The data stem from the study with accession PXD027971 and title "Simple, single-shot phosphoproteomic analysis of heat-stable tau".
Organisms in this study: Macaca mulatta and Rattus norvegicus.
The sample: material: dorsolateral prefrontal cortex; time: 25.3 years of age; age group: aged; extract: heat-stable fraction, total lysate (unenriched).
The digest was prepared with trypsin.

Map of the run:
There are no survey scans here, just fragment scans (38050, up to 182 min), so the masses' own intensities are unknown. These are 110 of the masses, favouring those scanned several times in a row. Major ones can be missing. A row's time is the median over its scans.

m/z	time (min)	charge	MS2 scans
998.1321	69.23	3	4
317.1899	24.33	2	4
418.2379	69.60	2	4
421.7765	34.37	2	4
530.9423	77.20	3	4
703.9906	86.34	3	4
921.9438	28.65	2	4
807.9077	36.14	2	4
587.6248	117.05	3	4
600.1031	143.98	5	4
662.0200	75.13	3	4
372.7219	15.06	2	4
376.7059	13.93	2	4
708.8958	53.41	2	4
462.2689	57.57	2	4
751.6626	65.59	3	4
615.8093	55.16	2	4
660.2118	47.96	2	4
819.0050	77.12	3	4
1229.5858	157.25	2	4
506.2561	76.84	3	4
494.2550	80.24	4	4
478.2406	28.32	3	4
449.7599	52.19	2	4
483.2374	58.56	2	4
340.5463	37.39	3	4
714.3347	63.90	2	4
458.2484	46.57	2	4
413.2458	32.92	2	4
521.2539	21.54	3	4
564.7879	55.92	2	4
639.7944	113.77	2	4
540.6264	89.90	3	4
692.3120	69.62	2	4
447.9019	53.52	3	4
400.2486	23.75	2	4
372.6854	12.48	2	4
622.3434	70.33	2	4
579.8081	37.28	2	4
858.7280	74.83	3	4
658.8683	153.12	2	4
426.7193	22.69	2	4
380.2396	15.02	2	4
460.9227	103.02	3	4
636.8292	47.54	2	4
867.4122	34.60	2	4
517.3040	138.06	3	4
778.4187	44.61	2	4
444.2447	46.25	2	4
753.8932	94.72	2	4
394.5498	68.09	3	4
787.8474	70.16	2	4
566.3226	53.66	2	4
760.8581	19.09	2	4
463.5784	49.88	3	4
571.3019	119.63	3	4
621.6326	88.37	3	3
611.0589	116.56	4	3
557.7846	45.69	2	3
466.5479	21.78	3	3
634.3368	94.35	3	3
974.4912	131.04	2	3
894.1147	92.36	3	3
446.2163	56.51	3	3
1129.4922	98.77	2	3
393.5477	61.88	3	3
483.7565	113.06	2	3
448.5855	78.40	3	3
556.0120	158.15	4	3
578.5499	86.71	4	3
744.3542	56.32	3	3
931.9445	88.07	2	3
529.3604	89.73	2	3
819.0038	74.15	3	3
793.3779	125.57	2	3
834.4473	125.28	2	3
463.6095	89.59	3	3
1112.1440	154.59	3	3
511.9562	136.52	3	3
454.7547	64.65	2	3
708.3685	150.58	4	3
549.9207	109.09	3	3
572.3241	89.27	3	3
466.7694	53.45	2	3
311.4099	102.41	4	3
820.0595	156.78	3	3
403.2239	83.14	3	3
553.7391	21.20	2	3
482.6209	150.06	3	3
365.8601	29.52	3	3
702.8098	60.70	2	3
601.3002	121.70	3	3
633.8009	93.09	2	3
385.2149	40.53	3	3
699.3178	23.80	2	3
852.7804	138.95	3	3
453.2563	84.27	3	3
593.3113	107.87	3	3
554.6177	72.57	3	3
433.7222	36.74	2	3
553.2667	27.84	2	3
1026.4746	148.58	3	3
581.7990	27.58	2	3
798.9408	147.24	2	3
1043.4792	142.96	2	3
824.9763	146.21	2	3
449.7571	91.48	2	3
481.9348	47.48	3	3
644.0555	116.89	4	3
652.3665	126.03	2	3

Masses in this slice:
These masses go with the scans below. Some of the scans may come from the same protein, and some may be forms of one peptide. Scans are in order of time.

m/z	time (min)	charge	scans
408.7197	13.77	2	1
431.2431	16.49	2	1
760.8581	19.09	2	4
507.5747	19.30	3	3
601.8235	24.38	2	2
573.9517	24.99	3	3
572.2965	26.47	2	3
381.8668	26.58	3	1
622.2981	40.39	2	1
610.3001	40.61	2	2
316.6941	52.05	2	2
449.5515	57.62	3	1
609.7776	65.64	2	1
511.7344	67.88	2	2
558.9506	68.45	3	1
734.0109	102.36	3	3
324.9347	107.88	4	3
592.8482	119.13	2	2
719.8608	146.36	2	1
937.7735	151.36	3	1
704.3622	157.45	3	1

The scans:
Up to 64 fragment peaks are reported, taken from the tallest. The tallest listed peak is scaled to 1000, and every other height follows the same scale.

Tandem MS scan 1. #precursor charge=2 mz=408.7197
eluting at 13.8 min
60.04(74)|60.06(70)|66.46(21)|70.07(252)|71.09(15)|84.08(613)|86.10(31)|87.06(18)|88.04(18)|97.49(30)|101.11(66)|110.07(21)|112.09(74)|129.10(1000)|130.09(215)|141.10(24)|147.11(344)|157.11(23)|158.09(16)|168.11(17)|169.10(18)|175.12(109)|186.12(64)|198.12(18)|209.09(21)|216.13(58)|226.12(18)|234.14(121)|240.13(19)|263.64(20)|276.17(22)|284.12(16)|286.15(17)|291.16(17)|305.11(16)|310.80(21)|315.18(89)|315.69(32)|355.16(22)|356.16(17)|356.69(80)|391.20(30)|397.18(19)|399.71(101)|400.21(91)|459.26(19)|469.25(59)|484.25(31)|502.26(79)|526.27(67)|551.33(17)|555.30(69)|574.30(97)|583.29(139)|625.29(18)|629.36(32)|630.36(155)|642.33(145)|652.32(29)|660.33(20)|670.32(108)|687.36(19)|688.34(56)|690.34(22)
Interpreted peaks:
m/z 60.04: imm(S)
m/z 70.07: imm(P)
m/z 84.08: imm(K-NH3)
m/z 101.11: imm(K)
m/z 112.09: imm(R-NH3)
m/z 129.10: y1-H2O
m/z 130.09: y1-NH3
m/z 147.11: y1
m/z 216.13: y2-H2O
m/z 226.12: internal-APG
m/z 234.14: y2
m/z 263.64: b6++
m/z 291.16: y3
m/z 315.18: b3
m/z 399.71: precursor-H2O++
m/z 400.21: precursor-NH3++
m/z 469.25: b5
m/z 484.25: y6-H2O
m/z 502.26: y6
m/z 526.27: b6
m/z 555.30: a7
m/z 583.29: b7
m/z 642.33: a8
m/z 652.32: b8-H2O
m/z 660.33: y8
m/z 670.32: b8
Candidates, best first:
1. RSAPGGGSK (firm, 99%)
From: Nucleophosmin (NPM1, F7AWJ2)

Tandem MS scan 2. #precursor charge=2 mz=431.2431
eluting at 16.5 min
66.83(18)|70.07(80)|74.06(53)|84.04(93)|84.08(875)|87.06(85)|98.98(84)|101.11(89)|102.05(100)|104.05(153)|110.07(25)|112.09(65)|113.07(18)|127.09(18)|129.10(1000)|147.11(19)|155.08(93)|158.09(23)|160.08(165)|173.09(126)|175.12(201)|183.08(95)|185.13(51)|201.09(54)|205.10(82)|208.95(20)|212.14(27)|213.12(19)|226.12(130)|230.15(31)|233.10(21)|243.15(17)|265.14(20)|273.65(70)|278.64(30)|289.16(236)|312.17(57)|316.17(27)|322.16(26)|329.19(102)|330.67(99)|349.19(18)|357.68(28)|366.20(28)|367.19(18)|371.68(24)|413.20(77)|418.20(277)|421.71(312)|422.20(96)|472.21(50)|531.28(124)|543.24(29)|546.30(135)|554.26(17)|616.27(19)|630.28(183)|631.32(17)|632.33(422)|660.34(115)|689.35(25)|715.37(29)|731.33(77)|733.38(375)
Interpreted peaks:
m/z 70.07: imm(P)
m/z 74.06: imm(T)
m/z 84.08: imm(K-NH3)
m/z 101.11: a1
m/z 112.09: imm(R-NH3)
m/z 158.09: y1-NH3
m/z 175.12: y1
m/z 212.14: b2-H2O
m/z 213.12: b2-NH3
m/z 230.15: b2
m/z 312.17: y3-NH3
m/z 329.19: y3
m/z 367.19: y7++
m/z 531.28: y5
m/z 632.33: y6
m/z 715.37: y7-H2O
m/z 733.38: y7
Candidates, best first:
1. KTTTTPGR (good, 85%)
From: High mobility group protein HMG-I/HMG-Y (HMGA1, H9FTR0)

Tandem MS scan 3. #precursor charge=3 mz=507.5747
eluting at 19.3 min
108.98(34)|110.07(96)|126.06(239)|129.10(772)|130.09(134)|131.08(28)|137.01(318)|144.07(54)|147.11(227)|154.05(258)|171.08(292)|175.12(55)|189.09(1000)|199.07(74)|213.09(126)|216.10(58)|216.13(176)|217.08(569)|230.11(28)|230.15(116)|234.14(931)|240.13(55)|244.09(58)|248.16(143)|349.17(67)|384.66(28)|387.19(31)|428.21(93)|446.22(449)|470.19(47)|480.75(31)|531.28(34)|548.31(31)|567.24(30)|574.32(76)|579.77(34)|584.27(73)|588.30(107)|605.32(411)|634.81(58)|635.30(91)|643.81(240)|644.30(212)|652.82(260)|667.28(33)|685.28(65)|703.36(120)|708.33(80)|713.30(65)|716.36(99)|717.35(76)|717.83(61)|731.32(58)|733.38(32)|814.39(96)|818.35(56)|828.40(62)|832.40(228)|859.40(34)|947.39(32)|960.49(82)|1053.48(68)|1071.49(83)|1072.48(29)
Interpreted peaks:
m/z 129.10: y1-H2O
m/z 130.09: y1-NH3
m/z 147.11: y1
m/z 189.09: a2
m/z 199.07: b2-H2O
m/z 213.09: internal-PD
m/z 216.10: internal-NT
m/z 216.13: y2-H2O
m/z 217.08: b2
m/z 230.15: internal-TK
m/z 234.14: y2
m/z 244.09: internal-EN
m/z 349.17: y3
m/z 428.21: y4-H2O
m/z 446.22: y4
m/z 480.75: y8++
m/z 531.28: y9++
m/z 574.32: y5
m/z 579.77: y10-NH3++
m/z 588.30: y10++
m/z 643.81: y11-H2O++
m/z 652.82: y11++
m/z 703.36: y6
m/z 708.33: y12-H2O++
m/z 717.35: y12++
m/z 814.39: y7-H2O
m/z 818.35: b7
m/z 832.40: y7
m/z 947.39: b8
m/z 960.49: y8
Candidates, best first:
1. SEENTKEEKPDSK (firm, 99%)
From: STI1 domain-containing protein (EGK_03075, G7N3X8)

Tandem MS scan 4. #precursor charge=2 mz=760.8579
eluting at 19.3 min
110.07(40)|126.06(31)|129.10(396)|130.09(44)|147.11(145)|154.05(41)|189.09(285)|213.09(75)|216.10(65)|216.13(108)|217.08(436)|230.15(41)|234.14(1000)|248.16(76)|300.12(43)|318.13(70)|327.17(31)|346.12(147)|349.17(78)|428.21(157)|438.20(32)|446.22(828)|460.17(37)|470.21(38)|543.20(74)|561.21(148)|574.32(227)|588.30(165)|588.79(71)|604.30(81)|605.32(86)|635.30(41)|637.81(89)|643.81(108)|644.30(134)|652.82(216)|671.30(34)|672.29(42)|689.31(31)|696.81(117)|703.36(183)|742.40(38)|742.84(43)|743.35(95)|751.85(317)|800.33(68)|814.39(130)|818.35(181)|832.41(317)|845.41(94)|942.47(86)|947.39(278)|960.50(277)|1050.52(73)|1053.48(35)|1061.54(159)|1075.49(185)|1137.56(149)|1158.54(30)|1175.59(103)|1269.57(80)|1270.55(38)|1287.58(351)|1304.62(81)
Same neutral mass as scan 3, at another charge and at about the same time. Recurring here: scan 3's y3, y4, y5, y6, y7, y8, y10++ and y11++.
Interpreted peaks:
m/z 129.10: y1-H2O
m/z 130.09: y1-NH3
m/z 147.11: y1
m/z 189.09: a2
m/z 213.09: internal-PD
m/z 216.10: internal-NT
m/z 216.13: y2-H2O
m/z 217.08: b2
m/z 230.15: internal-TK
m/z 234.14: y2
m/z 300.12: internal-PDS
m/z 318.13: a3
m/z 346.12: b3
m/z 349.17: y3
m/z 428.21: y4-H2O
m/z 446.22: y4
m/z 460.17: b4
m/z 543.20: b5-H2O
m/z 561.21: b5
m/z 574.32: y5
m/z 588.30: y10++
m/z 643.81: y11-H2O++
m/z 652.82: y11++
m/z 671.30: b6-H2O
m/z 672.29: b6-NH3
m/z 689.31: b6
m/z 703.36: y6
m/z 751.85: precursor-H2O++
m/z 800.33: b7-H2O
m/z 814.39: y7-H2O
m/z 818.35: b7
m/z 832.41: y7
m/z 947.39: b8
m/z 960.50: y8
m/z 1061.54: y9
m/z 1075.49: b9
m/z 1175.59: y10
m/z 1269.57: b11-H2O
m/z 1270.55: b11-NH3
m/z 1287.58: b11
m/z 1304.62: y11
Candidates, best first:
1. SEENTKEEKPDSK (firm, 99%)
From: STI1 domain-containing protein (EGK_03075, G7N3X8)

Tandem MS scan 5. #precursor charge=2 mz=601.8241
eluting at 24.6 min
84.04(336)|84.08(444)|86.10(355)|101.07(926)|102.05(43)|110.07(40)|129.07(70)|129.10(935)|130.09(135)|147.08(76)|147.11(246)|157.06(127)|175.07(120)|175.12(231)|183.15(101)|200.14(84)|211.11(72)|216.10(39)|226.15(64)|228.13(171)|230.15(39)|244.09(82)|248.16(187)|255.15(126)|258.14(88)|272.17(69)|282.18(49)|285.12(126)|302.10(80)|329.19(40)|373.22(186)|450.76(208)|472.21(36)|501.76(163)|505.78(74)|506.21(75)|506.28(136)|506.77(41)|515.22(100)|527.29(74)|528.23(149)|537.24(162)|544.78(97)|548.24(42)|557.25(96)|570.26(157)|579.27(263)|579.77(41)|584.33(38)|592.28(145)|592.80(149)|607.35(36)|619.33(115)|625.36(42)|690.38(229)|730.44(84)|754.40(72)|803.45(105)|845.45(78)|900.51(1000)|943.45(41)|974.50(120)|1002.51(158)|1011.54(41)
Interpreted peaks:
m/z 84.04: imm(E-H2O)
m/z 84.08: imm(K-NH3)
m/z 86.10: imm(L/I)
m/z 101.07: imm(Q)
m/z 102.05: imm(E)
m/z 129.10: y1-H2O
m/z 130.09: y1-NH3
m/z 147.08: a2
m/z 147.11: y1
m/z 157.06: b2-H2O
m/z 175.07: b2
m/z 258.14: y2-H2O
m/z 282.18: internal-PLA
m/z 285.12: b3-H2O
m/z 450.76: y8++
m/z 505.78: y9-H2O++
m/z 506.28: y9-NH3++
m/z 619.33: y5
m/z 625.36: internal-PLASKQ
m/z 690.38: y6
m/z 803.45: y7
m/z 900.51: y8
m/z 1011.54: y9-NH3
Candidates, best first:
1. SSQPLASKQEK (firm, 99%)
From: High mobility group protein HMG-I/HMG-Y (HMGA1, H9FTR0)

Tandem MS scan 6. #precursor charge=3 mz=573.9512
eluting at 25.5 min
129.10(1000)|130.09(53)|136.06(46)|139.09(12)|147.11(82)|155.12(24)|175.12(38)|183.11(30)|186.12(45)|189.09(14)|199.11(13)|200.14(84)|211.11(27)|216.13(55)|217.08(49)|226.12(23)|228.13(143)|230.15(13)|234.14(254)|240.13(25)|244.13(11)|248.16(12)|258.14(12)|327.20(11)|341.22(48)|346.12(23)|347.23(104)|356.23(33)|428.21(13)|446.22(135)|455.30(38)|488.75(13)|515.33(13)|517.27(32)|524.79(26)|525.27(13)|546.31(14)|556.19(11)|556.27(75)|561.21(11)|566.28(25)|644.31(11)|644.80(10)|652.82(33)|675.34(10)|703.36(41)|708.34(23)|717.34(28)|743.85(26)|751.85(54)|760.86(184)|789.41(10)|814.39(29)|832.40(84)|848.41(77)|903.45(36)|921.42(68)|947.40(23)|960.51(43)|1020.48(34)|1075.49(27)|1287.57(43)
Compared with scan 3, this peptide measures about 199.13 Da heavier. Shared peaks include scan 3's y1, y2, y4, y6, y7, y8, y11++ and y12++.
Interpreted peaks:
m/z 129.10: y1-H2O
m/z 130.09: y1-NH3
m/z 147.11: y1
m/z 183.11: b2-NH3
m/z 200.14: b2
m/z 216.13: y2-H2O
m/z 234.14: y2
m/z 346.12: internal-SEE
m/z 428.21: y4-H2O
m/z 446.22: y4
m/z 644.31: y11-NH3++
m/z 652.82: y11++
m/z 703.36: y6
m/z 708.34: y12-H2O++
m/z 717.34: y12++
m/z 743.85: b13++
m/z 751.85: y13-H2O++
m/z 760.86: y13++
m/z 814.39: y7-H2O
m/z 832.40: y7
m/z 960.51: y8
Candidates, best first:
1. AKSEENTKEEKPDSK (firm, 99%)
From: STI1 domain-containing protein (EGK_03075, G7N3X8)

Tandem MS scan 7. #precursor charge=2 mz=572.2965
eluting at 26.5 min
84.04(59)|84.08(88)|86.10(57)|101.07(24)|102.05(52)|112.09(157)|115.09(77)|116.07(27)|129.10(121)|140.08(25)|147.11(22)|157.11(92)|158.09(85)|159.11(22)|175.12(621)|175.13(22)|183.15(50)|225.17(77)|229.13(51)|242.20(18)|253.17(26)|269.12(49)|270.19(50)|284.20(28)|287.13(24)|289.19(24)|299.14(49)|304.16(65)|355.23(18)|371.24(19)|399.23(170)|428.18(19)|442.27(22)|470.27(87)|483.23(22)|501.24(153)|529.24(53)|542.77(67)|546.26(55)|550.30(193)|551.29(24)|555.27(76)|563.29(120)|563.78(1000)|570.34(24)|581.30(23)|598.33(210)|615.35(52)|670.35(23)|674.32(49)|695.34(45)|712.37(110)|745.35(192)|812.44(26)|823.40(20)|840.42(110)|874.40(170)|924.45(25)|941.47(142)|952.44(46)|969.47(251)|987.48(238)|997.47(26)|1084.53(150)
Interpreted peaks:
m/z 84.04: imm(E-H2O)
m/z 86.10: imm(L/I)
m/z 101.07: imm(Q)
m/z 102.05: imm(E)
m/z 112.09: imm(R-NH3)
m/z 157.11: y1-H2O
m/z 158.09: y1-NH3
m/z 175.12: y1
m/z 242.20: a2
m/z 253.17: b2-NH3
m/z 270.19: b2
m/z 287.13: y2-NH3
m/z 304.16: y2
m/z 371.24: a3
m/z 399.23: b3
m/z 442.27: a4
m/z 470.27: b4
m/z 529.24: y4-NH3
m/z 546.26: y4
m/z 563.29: precursor-H2O++
m/z 563.78: precursor-NH3++
m/z 570.34: a5
m/z 581.30: b5-NH3
m/z 598.33: b5
m/z 674.32: y5
m/z 695.34: b6-NH3
m/z 712.37: b6
m/z 745.35: y6
m/z 812.44: a7
m/z 823.40: b7-NH3
m/z 840.42: b7
m/z 874.40: y7
m/z 941.47: a8
m/z 952.44: b8-NH3
m/z 969.47: b8
m/z 987.48: y8
Candidates, best first:
1. RLEAQNQER (firm, 99%)
From: cAMP regulated phosphoprotein 21 (ARPP21, F7DCJ5)

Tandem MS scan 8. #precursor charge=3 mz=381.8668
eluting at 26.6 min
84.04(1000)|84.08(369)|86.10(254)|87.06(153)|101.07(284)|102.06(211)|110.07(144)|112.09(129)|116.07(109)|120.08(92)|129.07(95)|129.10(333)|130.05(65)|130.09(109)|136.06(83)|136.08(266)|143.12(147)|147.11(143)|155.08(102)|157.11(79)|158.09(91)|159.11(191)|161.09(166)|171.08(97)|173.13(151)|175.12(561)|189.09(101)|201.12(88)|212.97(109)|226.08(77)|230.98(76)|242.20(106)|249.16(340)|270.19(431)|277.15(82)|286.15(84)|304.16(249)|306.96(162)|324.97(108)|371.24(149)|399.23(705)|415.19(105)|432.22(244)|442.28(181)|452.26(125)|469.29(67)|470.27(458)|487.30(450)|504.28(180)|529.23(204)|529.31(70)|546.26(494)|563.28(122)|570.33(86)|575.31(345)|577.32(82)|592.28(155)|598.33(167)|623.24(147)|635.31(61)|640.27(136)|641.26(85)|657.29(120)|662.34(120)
Same neutral mass as scan 7, at another charge and at about the same time. Shared peaks include scan 7's b2, b3, b4, b5, y1, y2 and y4.
Interpreted peaks:
m/z 84.04: imm(E-H2O)
m/z 86.10: imm(L/I)
m/z 87.06: imm(N)
m/z 101.07: imm(Q)
m/z 102.06: imm(E)
m/z 112.09: imm(R-NH3)
m/z 157.11: y1-H2O
m/z 158.09: y1-NH3
m/z 175.12: y1
m/z 242.20: a2
m/z 270.19: b2
m/z 286.15: y2-H2O
m/z 304.16: y2
m/z 371.24: a3
m/z 399.23: b3
m/z 432.22: y3
m/z 442.28: a4
m/z 452.26: b4-H2O
m/z 470.27: b4
m/z 529.23: y4-NH3
m/z 546.26: y4
m/z 570.33: a5
m/z 598.33: b5
m/z 657.29: y5-NH3
Candidates, best first:
1. RLEAQNQER (firm, 99%)
From: cAMP regulated phosphoprotein 21 (ARPP21, F7DCJ5)

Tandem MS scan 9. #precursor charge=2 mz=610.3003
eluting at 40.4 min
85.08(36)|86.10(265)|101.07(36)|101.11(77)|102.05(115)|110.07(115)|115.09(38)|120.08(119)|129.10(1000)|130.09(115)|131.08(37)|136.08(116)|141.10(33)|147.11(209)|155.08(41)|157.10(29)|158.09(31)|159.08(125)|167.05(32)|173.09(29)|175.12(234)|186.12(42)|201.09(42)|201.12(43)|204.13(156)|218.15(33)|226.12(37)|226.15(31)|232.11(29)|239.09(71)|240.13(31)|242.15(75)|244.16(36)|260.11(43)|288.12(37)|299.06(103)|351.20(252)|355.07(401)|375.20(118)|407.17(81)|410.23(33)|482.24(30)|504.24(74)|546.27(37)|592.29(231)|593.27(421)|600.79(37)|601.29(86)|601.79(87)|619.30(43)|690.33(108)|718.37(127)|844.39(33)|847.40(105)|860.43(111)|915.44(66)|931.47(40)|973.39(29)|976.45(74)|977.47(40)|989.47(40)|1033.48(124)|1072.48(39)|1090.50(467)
Interpreted peaks:
m/z 86.10: imm(L/I)
m/z 101.11: a1
m/z 102.05: imm(E)
m/z 158.09: y1-NH3
m/z 175.12: y1
m/z 186.12: b2
m/z 226.12: b3-NH3
m/z 375.20: y3
m/z 504.24: y4
m/z 600.79: precursor-H2O++
m/z 601.29: precursor-NH3++
m/z 601.79: precursor-NH3++ isotope
m/z 718.37: y6
m/z 844.39: b8
m/z 847.40: y7
m/z 915.44: b9
m/z 976.45: y8
m/z 1033.48: y9
m/z 1072.48: y10-H2O
m/z 1090.50: y10
Candidates, best first:
1. KGGEETLEAER selected as M+1 (firm, 99%)
From: Paralemmin 3 (PALM3, F7FV52)

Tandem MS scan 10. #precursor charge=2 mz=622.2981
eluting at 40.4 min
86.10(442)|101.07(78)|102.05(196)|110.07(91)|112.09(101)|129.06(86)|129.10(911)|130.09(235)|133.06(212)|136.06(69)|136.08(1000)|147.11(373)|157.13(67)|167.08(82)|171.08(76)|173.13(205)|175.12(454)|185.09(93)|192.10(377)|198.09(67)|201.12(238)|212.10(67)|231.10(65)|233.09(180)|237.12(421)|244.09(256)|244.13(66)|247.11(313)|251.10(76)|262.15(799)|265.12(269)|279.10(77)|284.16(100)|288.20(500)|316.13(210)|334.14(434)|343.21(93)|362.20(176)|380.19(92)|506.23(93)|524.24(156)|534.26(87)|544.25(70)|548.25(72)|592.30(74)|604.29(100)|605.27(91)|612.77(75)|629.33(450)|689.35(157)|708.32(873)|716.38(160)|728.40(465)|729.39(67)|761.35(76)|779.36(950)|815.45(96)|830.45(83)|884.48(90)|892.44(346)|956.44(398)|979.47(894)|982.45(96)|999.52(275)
Interpreted peaks:
m/z 86.10: imm(L/I)
m/z 112.09: imm(R-NH3)
m/z 136.08: imm(Y)
m/z 173.13: internal-SL-CO
m/z 175.12: y1
m/z 201.12: internal-SL
m/z 237.12: a2
m/z 247.11: b2-H2O
m/z 262.15: y2
m/z 265.12: b2
m/z 334.14: b3-H2O
m/z 534.26: y5
m/z 708.32: y7
m/z 761.35: y8-H2O
m/z 779.36: y8
m/z 892.44: y9
m/z 979.47: y10
m/z 982.45: b10
Candidates, best first:
1. YTSLASSANSSR (firm, 99%)
From: Testis development-related protein (C8orf42, I0FPI5)

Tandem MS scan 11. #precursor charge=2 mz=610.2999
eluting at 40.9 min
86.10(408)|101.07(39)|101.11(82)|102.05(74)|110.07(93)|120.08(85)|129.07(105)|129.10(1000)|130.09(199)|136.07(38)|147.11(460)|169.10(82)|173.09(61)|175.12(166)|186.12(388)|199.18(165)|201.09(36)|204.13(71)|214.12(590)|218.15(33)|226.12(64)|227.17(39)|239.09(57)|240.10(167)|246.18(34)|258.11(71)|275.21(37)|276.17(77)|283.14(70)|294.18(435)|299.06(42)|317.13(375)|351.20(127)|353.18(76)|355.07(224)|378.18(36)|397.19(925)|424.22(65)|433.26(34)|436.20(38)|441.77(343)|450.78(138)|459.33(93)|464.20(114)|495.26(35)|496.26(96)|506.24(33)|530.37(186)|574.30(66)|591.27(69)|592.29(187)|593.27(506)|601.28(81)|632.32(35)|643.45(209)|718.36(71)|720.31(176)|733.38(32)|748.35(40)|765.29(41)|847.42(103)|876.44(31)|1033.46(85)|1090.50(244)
Interpreted peaks:
m/z 86.10: imm(L/I)
m/z 101.11: a1
m/z 102.05: imm(E)
m/z 169.10: b2-NH3
m/z 175.12: y1
m/z 186.12: b2
m/z 226.12: b3-NH3
m/z 424.22: y7++
m/z 601.28: precursor-NH3++
m/z 718.36: y6
m/z 847.42: y7
m/z 1033.46: y9
m/z 1090.50: y10
Candidates, best first:
1. KGGEETLEAER selected as M+1 (firm, 98%)
From: Paralemmin 3 (PALM3, F7FV52)

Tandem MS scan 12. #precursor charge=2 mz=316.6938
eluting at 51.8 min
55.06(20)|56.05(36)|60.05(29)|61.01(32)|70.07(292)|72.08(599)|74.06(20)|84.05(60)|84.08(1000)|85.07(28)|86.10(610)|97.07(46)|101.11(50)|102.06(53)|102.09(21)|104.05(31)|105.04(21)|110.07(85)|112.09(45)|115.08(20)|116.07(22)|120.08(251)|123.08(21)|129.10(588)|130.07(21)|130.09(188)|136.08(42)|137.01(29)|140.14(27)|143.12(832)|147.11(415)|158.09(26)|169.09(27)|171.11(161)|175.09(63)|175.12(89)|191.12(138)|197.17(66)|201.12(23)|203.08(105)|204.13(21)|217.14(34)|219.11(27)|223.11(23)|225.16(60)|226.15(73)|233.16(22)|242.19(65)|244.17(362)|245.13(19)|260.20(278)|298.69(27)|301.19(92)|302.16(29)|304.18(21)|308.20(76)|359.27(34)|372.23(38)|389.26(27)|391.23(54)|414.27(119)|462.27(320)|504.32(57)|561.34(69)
Interpreted peaks: none
Candidates, best first: unidentified

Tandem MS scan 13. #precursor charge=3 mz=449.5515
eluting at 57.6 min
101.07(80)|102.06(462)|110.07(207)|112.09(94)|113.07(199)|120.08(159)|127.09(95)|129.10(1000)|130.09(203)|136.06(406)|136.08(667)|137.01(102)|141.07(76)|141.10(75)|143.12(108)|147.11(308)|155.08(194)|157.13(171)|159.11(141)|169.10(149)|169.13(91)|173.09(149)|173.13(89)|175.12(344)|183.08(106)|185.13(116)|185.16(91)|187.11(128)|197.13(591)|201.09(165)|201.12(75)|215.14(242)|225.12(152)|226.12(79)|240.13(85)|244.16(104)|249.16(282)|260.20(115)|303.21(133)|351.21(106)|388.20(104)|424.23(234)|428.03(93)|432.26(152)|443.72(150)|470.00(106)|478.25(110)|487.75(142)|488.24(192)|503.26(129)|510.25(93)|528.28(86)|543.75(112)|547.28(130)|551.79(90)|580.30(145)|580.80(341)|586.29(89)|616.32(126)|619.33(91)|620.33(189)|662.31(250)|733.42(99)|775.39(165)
Interpreted peaks:
m/z 102.06: a1
m/z 112.09: imm(R-NH3)
m/z 129.10: y1-H2O
m/z 130.09: y1-NH3
m/z 147.11: y1
m/z 215.14: a2
m/z 225.12: b2-H2O
m/z 303.21: y2
m/z 388.20: y6++
m/z 432.26: y3
m/z 443.72: y7-H2O++
m/z 488.24: y8++
m/z 543.75: y9-H2O++
m/z 547.28: y4
m/z 662.31: y5
m/z 775.39: y6
Candidates, best first:
1. ELEAELDDERK (firm, 99%)
From: Myosin-10 (MYH10, A0A5F7ZJP4)

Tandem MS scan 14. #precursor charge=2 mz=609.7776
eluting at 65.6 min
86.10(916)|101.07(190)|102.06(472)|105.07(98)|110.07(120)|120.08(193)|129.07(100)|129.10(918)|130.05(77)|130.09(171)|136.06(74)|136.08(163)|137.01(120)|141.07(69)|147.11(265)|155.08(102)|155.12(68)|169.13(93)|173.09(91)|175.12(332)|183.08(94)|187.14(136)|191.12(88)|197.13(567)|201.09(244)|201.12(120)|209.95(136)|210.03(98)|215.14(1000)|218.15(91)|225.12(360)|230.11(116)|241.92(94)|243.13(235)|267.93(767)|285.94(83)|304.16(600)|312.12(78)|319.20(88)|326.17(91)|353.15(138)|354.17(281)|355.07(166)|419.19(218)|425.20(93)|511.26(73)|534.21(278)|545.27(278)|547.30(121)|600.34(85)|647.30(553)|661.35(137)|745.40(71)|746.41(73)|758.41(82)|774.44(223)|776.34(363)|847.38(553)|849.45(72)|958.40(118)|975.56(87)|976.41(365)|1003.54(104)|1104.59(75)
Compared with scan 13, the neutral mass is about 128.09 Da lighter. Moved by the same mass: scan 13's y2 to 175.12 (y1 here), y3 to 304.16 (y2 here), y4 to 419.19 (y3 here), y5 to 534.21 (y4 here), y6 to 647.30 (y5 here).
Interpreted peaks:
m/z 86.10: imm(L/I)
m/z 102.06: a1
m/z 173.09: internal-EA-CO
m/z 175.12: y1
m/z 183.08: internal-EA-H2O
m/z 201.09: internal-EA
m/z 215.14: a2
m/z 225.12: b2-H2O
m/z 243.13: b2
m/z 304.16: y2
m/z 354.17: b3-H2O
m/z 419.19: y3
m/z 425.20: b4-H2O
m/z 534.21: y4
m/z 647.30: y5
m/z 776.34: y6
m/z 847.38: y7
m/z 958.40: y8-H2O
m/z 976.41: y8
Candidates, best first:
1. ELEAELDDER (firm, 99%)
From: Myosin-10 (MYH10, A0A5F7ZJP4)
Probably mixed in: ITTQLDQVTAK/2 at m/z 609.34, with y1 147.11, y2 218.15, y3 319.20, y6 661.35, y7 774.44, y9 1003.54, y10 1104.59

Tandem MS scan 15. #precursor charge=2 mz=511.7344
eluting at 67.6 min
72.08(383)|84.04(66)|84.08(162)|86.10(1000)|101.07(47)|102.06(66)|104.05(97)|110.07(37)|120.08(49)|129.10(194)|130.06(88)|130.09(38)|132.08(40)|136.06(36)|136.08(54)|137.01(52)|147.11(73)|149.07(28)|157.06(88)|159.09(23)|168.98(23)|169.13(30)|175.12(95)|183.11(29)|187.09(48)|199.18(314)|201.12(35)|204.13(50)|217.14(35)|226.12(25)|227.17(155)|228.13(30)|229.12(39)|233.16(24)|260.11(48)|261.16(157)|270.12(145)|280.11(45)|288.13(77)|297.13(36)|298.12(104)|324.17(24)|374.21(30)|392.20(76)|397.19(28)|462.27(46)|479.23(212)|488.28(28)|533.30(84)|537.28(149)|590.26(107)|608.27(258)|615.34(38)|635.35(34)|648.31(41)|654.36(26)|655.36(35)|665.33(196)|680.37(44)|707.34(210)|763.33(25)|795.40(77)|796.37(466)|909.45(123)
Interpreted peaks:
m/z 72.08: imm(V)
m/z 84.04: imm(E-H2O)
m/z 84.08: imm(K-NH3)
m/z 102.06: a1
m/z 104.05: imm(M)
m/z 129.10: y1-H2O
m/z 130.09: y1-NH3
m/z 147.11: y1
m/z 159.09: imm(W)
m/z 204.13: y2
m/z 261.16: y3
m/z 288.13: a2
m/z 298.12: b2-H2O
m/z 392.20: y4
m/z 397.19: b3-H2O
m/z 479.23: y5
m/z 590.26: y6-H2O
m/z 608.27: y6
m/z 707.34: y7
Candidates, best first:
1. EWVESMGGK (firm, 99%)
From: STI1 domain-containing protein (EGK_03075, G7N3X8)
Probably mixed in: ILMQYQAR/2 at m/z 511.78, with y1 175.12, b2 227.17, y3 374.21, y4 537.28, y5 665.33, y6 796.37, y7 909.45

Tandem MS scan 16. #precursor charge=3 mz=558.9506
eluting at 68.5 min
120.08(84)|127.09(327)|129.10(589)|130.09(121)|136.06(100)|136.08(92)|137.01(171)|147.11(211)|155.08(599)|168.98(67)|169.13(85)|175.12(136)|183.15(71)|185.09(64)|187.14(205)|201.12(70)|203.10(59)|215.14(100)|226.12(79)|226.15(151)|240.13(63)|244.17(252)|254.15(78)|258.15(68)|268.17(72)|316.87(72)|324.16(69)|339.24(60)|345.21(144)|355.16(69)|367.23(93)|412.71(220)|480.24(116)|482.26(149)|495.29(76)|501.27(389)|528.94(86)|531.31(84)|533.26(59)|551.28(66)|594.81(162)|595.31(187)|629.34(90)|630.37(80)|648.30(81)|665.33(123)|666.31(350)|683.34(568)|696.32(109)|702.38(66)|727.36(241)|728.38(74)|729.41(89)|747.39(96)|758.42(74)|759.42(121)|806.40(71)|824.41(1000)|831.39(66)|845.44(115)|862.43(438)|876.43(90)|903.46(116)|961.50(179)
Interpreted peaks:
m/z 127.09: a2
m/z 129.10: y1-H2O
m/z 130.09: y1-NH3
m/z 147.11: y1
m/z 155.08: b2
m/z 226.12: internal-PQ
m/z 258.15: y2-H2O
m/z 268.17: b3
m/z 324.16: internal-PPE
m/z 339.24: a4
m/z 355.16: internal-EPQ
m/z 367.23: b4
m/z 412.71: y7++
m/z 482.26: b5
m/z 501.27: y4
m/z 551.28: b6-H2O
m/z 665.33: b7-H2O
m/z 666.31: b7-NH3
m/z 683.34: b7
m/z 727.36: y6
m/z 806.40: y7-H2O
m/z 824.41: y7
Candidates, best first:
1. PGLVDSNPAPPEPQEK (firm, 99%)
From: Cytochrome c oxidase copper chaperone COX17 (EGK_11328, G7MKE6)

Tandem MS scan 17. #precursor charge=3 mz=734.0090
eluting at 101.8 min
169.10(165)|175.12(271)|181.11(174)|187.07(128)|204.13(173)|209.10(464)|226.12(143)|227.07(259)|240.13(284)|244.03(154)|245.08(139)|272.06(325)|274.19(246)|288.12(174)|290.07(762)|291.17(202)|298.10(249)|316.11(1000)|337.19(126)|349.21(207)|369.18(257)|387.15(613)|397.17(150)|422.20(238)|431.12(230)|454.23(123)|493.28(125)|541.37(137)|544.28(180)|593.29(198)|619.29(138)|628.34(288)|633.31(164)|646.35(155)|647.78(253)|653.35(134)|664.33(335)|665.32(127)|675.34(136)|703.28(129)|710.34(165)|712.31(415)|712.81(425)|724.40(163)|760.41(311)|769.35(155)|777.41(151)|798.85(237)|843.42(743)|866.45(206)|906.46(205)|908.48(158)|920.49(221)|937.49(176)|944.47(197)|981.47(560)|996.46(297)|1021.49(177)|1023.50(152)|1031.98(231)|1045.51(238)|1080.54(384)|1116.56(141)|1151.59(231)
Interpreted peaks:
m/z 181.11: a2
m/z 204.13: y2
m/z 209.10: b2
m/z 291.17: y3
m/z 298.10: internal-ADE-H2O
m/z 316.11: internal-ADE
m/z 387.15: internal-EQE
m/z 593.29: y6
m/z 647.78: b11++
m/z 664.33: y7
m/z 712.31: b12++
m/z 712.81: b12++ isotope
m/z 777.41: y8
m/z 906.46: y9
m/z 996.46: y18++
m/z 1021.49: y10
m/z 1031.98: y19++
Candidates, best first:
1. HAEQERDELADEIANSTSGK (good, 90%)
From: Myosin-10 (MYH10, A0A5F7ZJP4)

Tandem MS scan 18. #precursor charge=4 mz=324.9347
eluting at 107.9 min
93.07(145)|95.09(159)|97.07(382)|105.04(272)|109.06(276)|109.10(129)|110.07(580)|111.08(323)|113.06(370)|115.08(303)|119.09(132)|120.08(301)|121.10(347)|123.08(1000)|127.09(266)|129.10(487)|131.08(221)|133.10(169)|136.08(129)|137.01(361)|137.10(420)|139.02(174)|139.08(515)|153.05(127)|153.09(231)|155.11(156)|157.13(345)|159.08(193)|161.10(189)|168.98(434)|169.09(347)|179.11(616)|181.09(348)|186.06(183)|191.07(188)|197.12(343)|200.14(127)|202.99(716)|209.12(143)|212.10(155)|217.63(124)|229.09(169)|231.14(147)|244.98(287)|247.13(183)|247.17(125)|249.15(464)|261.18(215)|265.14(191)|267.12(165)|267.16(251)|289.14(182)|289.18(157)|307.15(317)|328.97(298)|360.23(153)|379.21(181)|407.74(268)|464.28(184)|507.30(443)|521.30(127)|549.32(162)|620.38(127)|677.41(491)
Interpreted peaks:
m/z 110.07: imm(H)
m/z 120.08: imm(F)
m/z 129.10: y1-H2O
m/z 131.08: a2
m/z 159.08: b2
m/z 360.23: y3
m/z 407.74: y7++
m/z 507.30: y4
m/z 521.30: y9++
m/z 620.38: y5
m/z 677.41: y6
Candidates, best first:
1. TGPNLHGLFGRK (firm, 99%)
From: Cytochrome c (CYCS, P00002)

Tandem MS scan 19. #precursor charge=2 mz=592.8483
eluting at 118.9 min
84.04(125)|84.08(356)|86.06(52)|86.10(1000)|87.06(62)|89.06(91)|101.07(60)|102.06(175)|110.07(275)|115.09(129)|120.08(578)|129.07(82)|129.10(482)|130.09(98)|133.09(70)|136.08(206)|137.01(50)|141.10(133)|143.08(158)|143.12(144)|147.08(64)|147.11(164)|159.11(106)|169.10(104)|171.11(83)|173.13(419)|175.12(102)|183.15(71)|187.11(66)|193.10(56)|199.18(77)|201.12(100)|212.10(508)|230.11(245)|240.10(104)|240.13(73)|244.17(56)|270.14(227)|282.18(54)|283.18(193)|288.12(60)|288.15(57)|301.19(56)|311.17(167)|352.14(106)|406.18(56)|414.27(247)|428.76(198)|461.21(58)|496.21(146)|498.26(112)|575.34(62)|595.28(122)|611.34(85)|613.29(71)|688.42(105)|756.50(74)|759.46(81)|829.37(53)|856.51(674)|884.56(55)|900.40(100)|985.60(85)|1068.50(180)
Interpreted peaks:
m/z 84.08: imm(K-NH3)
m/z 86.10: imm(L/I)
m/z 115.09: a2
m/z 129.10: y1-H2O
m/z 130.09: y1-NH3
m/z 143.08: b2
m/z 147.11: y1
m/z 212.10: b3-H2O
m/z 230.11: b3
m/z 282.18: internal-PAL
m/z 311.17: b4-H2O
m/z 428.76: y8++
m/z 498.26: internal-PALTD
m/z 575.34: y5
m/z 611.34: internal-PALTDL
m/z 688.42: y6
m/z 759.46: y7
m/z 856.51: y8
Candidates, best first:
1. AASVPALTDLVK (firm, 99%)
From: SH3 and multiple ankyrin repeat domains 2 (EGK_05888, G7NBN5)

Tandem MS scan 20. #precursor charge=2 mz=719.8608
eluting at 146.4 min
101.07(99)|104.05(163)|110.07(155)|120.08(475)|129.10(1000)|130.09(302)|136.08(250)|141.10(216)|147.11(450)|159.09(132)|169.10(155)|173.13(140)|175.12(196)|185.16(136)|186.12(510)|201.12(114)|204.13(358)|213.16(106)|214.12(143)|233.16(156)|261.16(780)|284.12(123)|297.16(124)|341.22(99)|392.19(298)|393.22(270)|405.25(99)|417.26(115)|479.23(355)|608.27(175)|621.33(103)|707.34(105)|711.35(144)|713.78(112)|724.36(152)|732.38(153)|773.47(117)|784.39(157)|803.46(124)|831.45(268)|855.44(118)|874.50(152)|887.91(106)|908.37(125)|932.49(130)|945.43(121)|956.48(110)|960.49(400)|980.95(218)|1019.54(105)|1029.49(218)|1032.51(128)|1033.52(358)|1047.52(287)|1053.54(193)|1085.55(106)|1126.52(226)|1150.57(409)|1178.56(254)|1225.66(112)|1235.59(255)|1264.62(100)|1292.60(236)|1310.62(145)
Against scan 15, this peptide measures about 416.25 Da heavier. The peaks in common include that scan's y1, y2, y4, y5, y6 and y7.
Interpreted peaks:
m/z 104.05: imm(M)
m/z 120.08: imm(F)
m/z 129.10: y1-H2O
m/z 130.09: y1-NH3
m/z 147.11: y1
m/z 159.09: imm(W)
m/z 186.12: y2-H2O
m/z 204.13: y2
m/z 233.16: a2
m/z 261.16: b2
m/z 392.19: y4
m/z 417.26: b3
m/z 479.23: y5
m/z 608.27: y6
m/z 707.34: y7
m/z 711.35: precursor-NH3++
m/z 732.38: b5
m/z 803.46: a6
m/z 831.45: b6
m/z 932.49: a7
m/z 960.49: b7
m/z 1047.52: b8
m/z 1150.57: a9
m/z 1178.56: b9
m/z 1235.59: b10
m/z 1292.60: b11
Candidates, best first:
1. FLREWVESMGGK (firm, 99%)
From: STI1 domain-containing protein (EGK_03075, G7N3X8)

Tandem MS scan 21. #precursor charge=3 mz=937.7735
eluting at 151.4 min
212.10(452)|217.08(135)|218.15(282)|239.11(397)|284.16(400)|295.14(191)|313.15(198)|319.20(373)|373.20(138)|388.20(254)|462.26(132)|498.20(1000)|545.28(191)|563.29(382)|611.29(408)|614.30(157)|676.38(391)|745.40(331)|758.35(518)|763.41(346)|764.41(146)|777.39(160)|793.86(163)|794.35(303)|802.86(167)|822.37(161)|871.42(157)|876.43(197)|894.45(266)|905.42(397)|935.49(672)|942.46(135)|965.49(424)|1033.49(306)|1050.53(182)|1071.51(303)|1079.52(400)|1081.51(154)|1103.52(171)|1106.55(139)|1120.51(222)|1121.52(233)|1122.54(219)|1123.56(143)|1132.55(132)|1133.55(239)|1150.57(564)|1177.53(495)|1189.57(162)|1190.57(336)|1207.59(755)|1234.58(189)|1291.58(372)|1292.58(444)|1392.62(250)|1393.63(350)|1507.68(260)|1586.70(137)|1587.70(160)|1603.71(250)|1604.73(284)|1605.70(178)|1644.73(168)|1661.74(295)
Interpreted peaks: none
Candidates, best first: no reliable match

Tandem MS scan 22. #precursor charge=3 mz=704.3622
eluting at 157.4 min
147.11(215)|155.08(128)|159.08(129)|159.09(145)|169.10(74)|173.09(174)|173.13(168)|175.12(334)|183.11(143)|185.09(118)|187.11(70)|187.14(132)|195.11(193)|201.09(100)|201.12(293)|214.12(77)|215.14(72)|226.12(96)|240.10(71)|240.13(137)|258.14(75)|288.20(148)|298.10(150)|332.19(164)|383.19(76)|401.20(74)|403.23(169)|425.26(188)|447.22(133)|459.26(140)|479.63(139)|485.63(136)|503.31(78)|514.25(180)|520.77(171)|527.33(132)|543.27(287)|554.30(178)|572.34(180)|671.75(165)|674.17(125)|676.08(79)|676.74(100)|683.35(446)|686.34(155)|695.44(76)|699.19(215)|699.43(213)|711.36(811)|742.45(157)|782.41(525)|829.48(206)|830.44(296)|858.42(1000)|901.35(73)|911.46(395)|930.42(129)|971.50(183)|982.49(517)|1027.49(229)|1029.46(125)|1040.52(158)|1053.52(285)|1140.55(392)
Interpreted peaks:
m/z 159.08: internal-SA
m/z 169.10: internal-PA
m/z 173.09: internal-AE-CO
m/z 173.13: internal-LS-CO
m/z 175.12: y1
m/z 183.11: internal-LS-H2O
m/z 201.09: internal-AE
m/z 201.12: internal-LS
m/z 288.20: y2
m/z 383.19: y6-NH3++
m/z 425.26: y3
m/z 447.22: y7-H2O++
m/z 520.77: b9-H2O++
m/z 543.27: b4
m/z 554.30: y4
m/z 683.35: y5
m/z 711.36: b6
m/z 782.41: y6
m/z 858.42: b7
m/z 911.46: y7
m/z 971.50: b8
m/z 982.49: y8
m/z 1040.52: b9-H2O
m/z 1053.52: y9
m/z 1140.55: y10
Candidates, best first:
1. (ac)-MNRVPAFLSAAEVEEHLR (firm, 99%)
From: Ketimine reductase mu-crystallin (CRYM, F7DC75)

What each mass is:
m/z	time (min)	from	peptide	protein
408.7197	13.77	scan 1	RSAPGGGSK	NPM1
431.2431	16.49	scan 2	KTTTTPGR	HMGA1
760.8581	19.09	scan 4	SEENTKEEKPDSK	STI1 domain-containing protein (G7N3X8)
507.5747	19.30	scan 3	SEENTKEEKPDSK	STI1 domain-containing protein (G7N3X8)
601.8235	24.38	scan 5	SSQPLASKQEK	HMGA1
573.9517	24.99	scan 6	AKSEENTKEEKPDSK	STI1 domain-containing protein (G7N3X8)
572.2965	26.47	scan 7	RLEAQNQER	ARPP21
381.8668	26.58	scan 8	RLEAQNQER	ARPP21
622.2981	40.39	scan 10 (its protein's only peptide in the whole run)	YTSLASSANSSR	C8orf42 (rests on one peptide)
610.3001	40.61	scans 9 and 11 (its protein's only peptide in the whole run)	KGGEETLEAER selected as M+1	PALM3 (rests on one peptide)
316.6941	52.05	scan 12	unknown	-
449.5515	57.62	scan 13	ELEAELDDERK	MYH10
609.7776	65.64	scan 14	ELEAELDDER	MYH10
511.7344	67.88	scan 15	EWVESMGGK	STI1 domain-containing protein (G7N3X8)
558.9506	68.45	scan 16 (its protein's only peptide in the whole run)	PGLVDSNPAPPEPQEK	Cytochrome c oxidase copper chaperone COX17 (G7MKE6) (rests on one peptide)
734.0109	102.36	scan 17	HAEQERDELADEIANSTSGK	MYH10
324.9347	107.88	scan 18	TGPNLHGLFGRK	CYCS
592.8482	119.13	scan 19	AASVPALTDLVK	SH3 and multiple ankyrin repeat domains 2 (G7NBN5)
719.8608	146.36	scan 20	FLREWVESMGGK	STI1 domain-containing protein (G7N3X8)
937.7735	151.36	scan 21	unknown	-
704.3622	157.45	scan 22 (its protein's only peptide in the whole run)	(ac)-MNRVPAFLSAAEVEEHLR	CRYM (rests on one peptide)

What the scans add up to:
- Scans 2 and 5: 2 peptides of High mobility group protein HMG-I/HMG-Y (HMGA1, H9FTR0). These scans cover residues 8-18 and 74-81 of its 107 residues.
- Scans 3, 4, 6, 15 and 20: 4 peptides of STI1 domain-containing protein (EGK_03075, G7N3X8). These scans cover residues 30-41 and 49-63 of its 371 residues.
- Scans 13, 14 and 17: 3 peptides of Myosin-10 (MYH10, A0A5F7ZJP4). These scans cover residues 1631-1641 and 1736-1755 of its 2007 residues.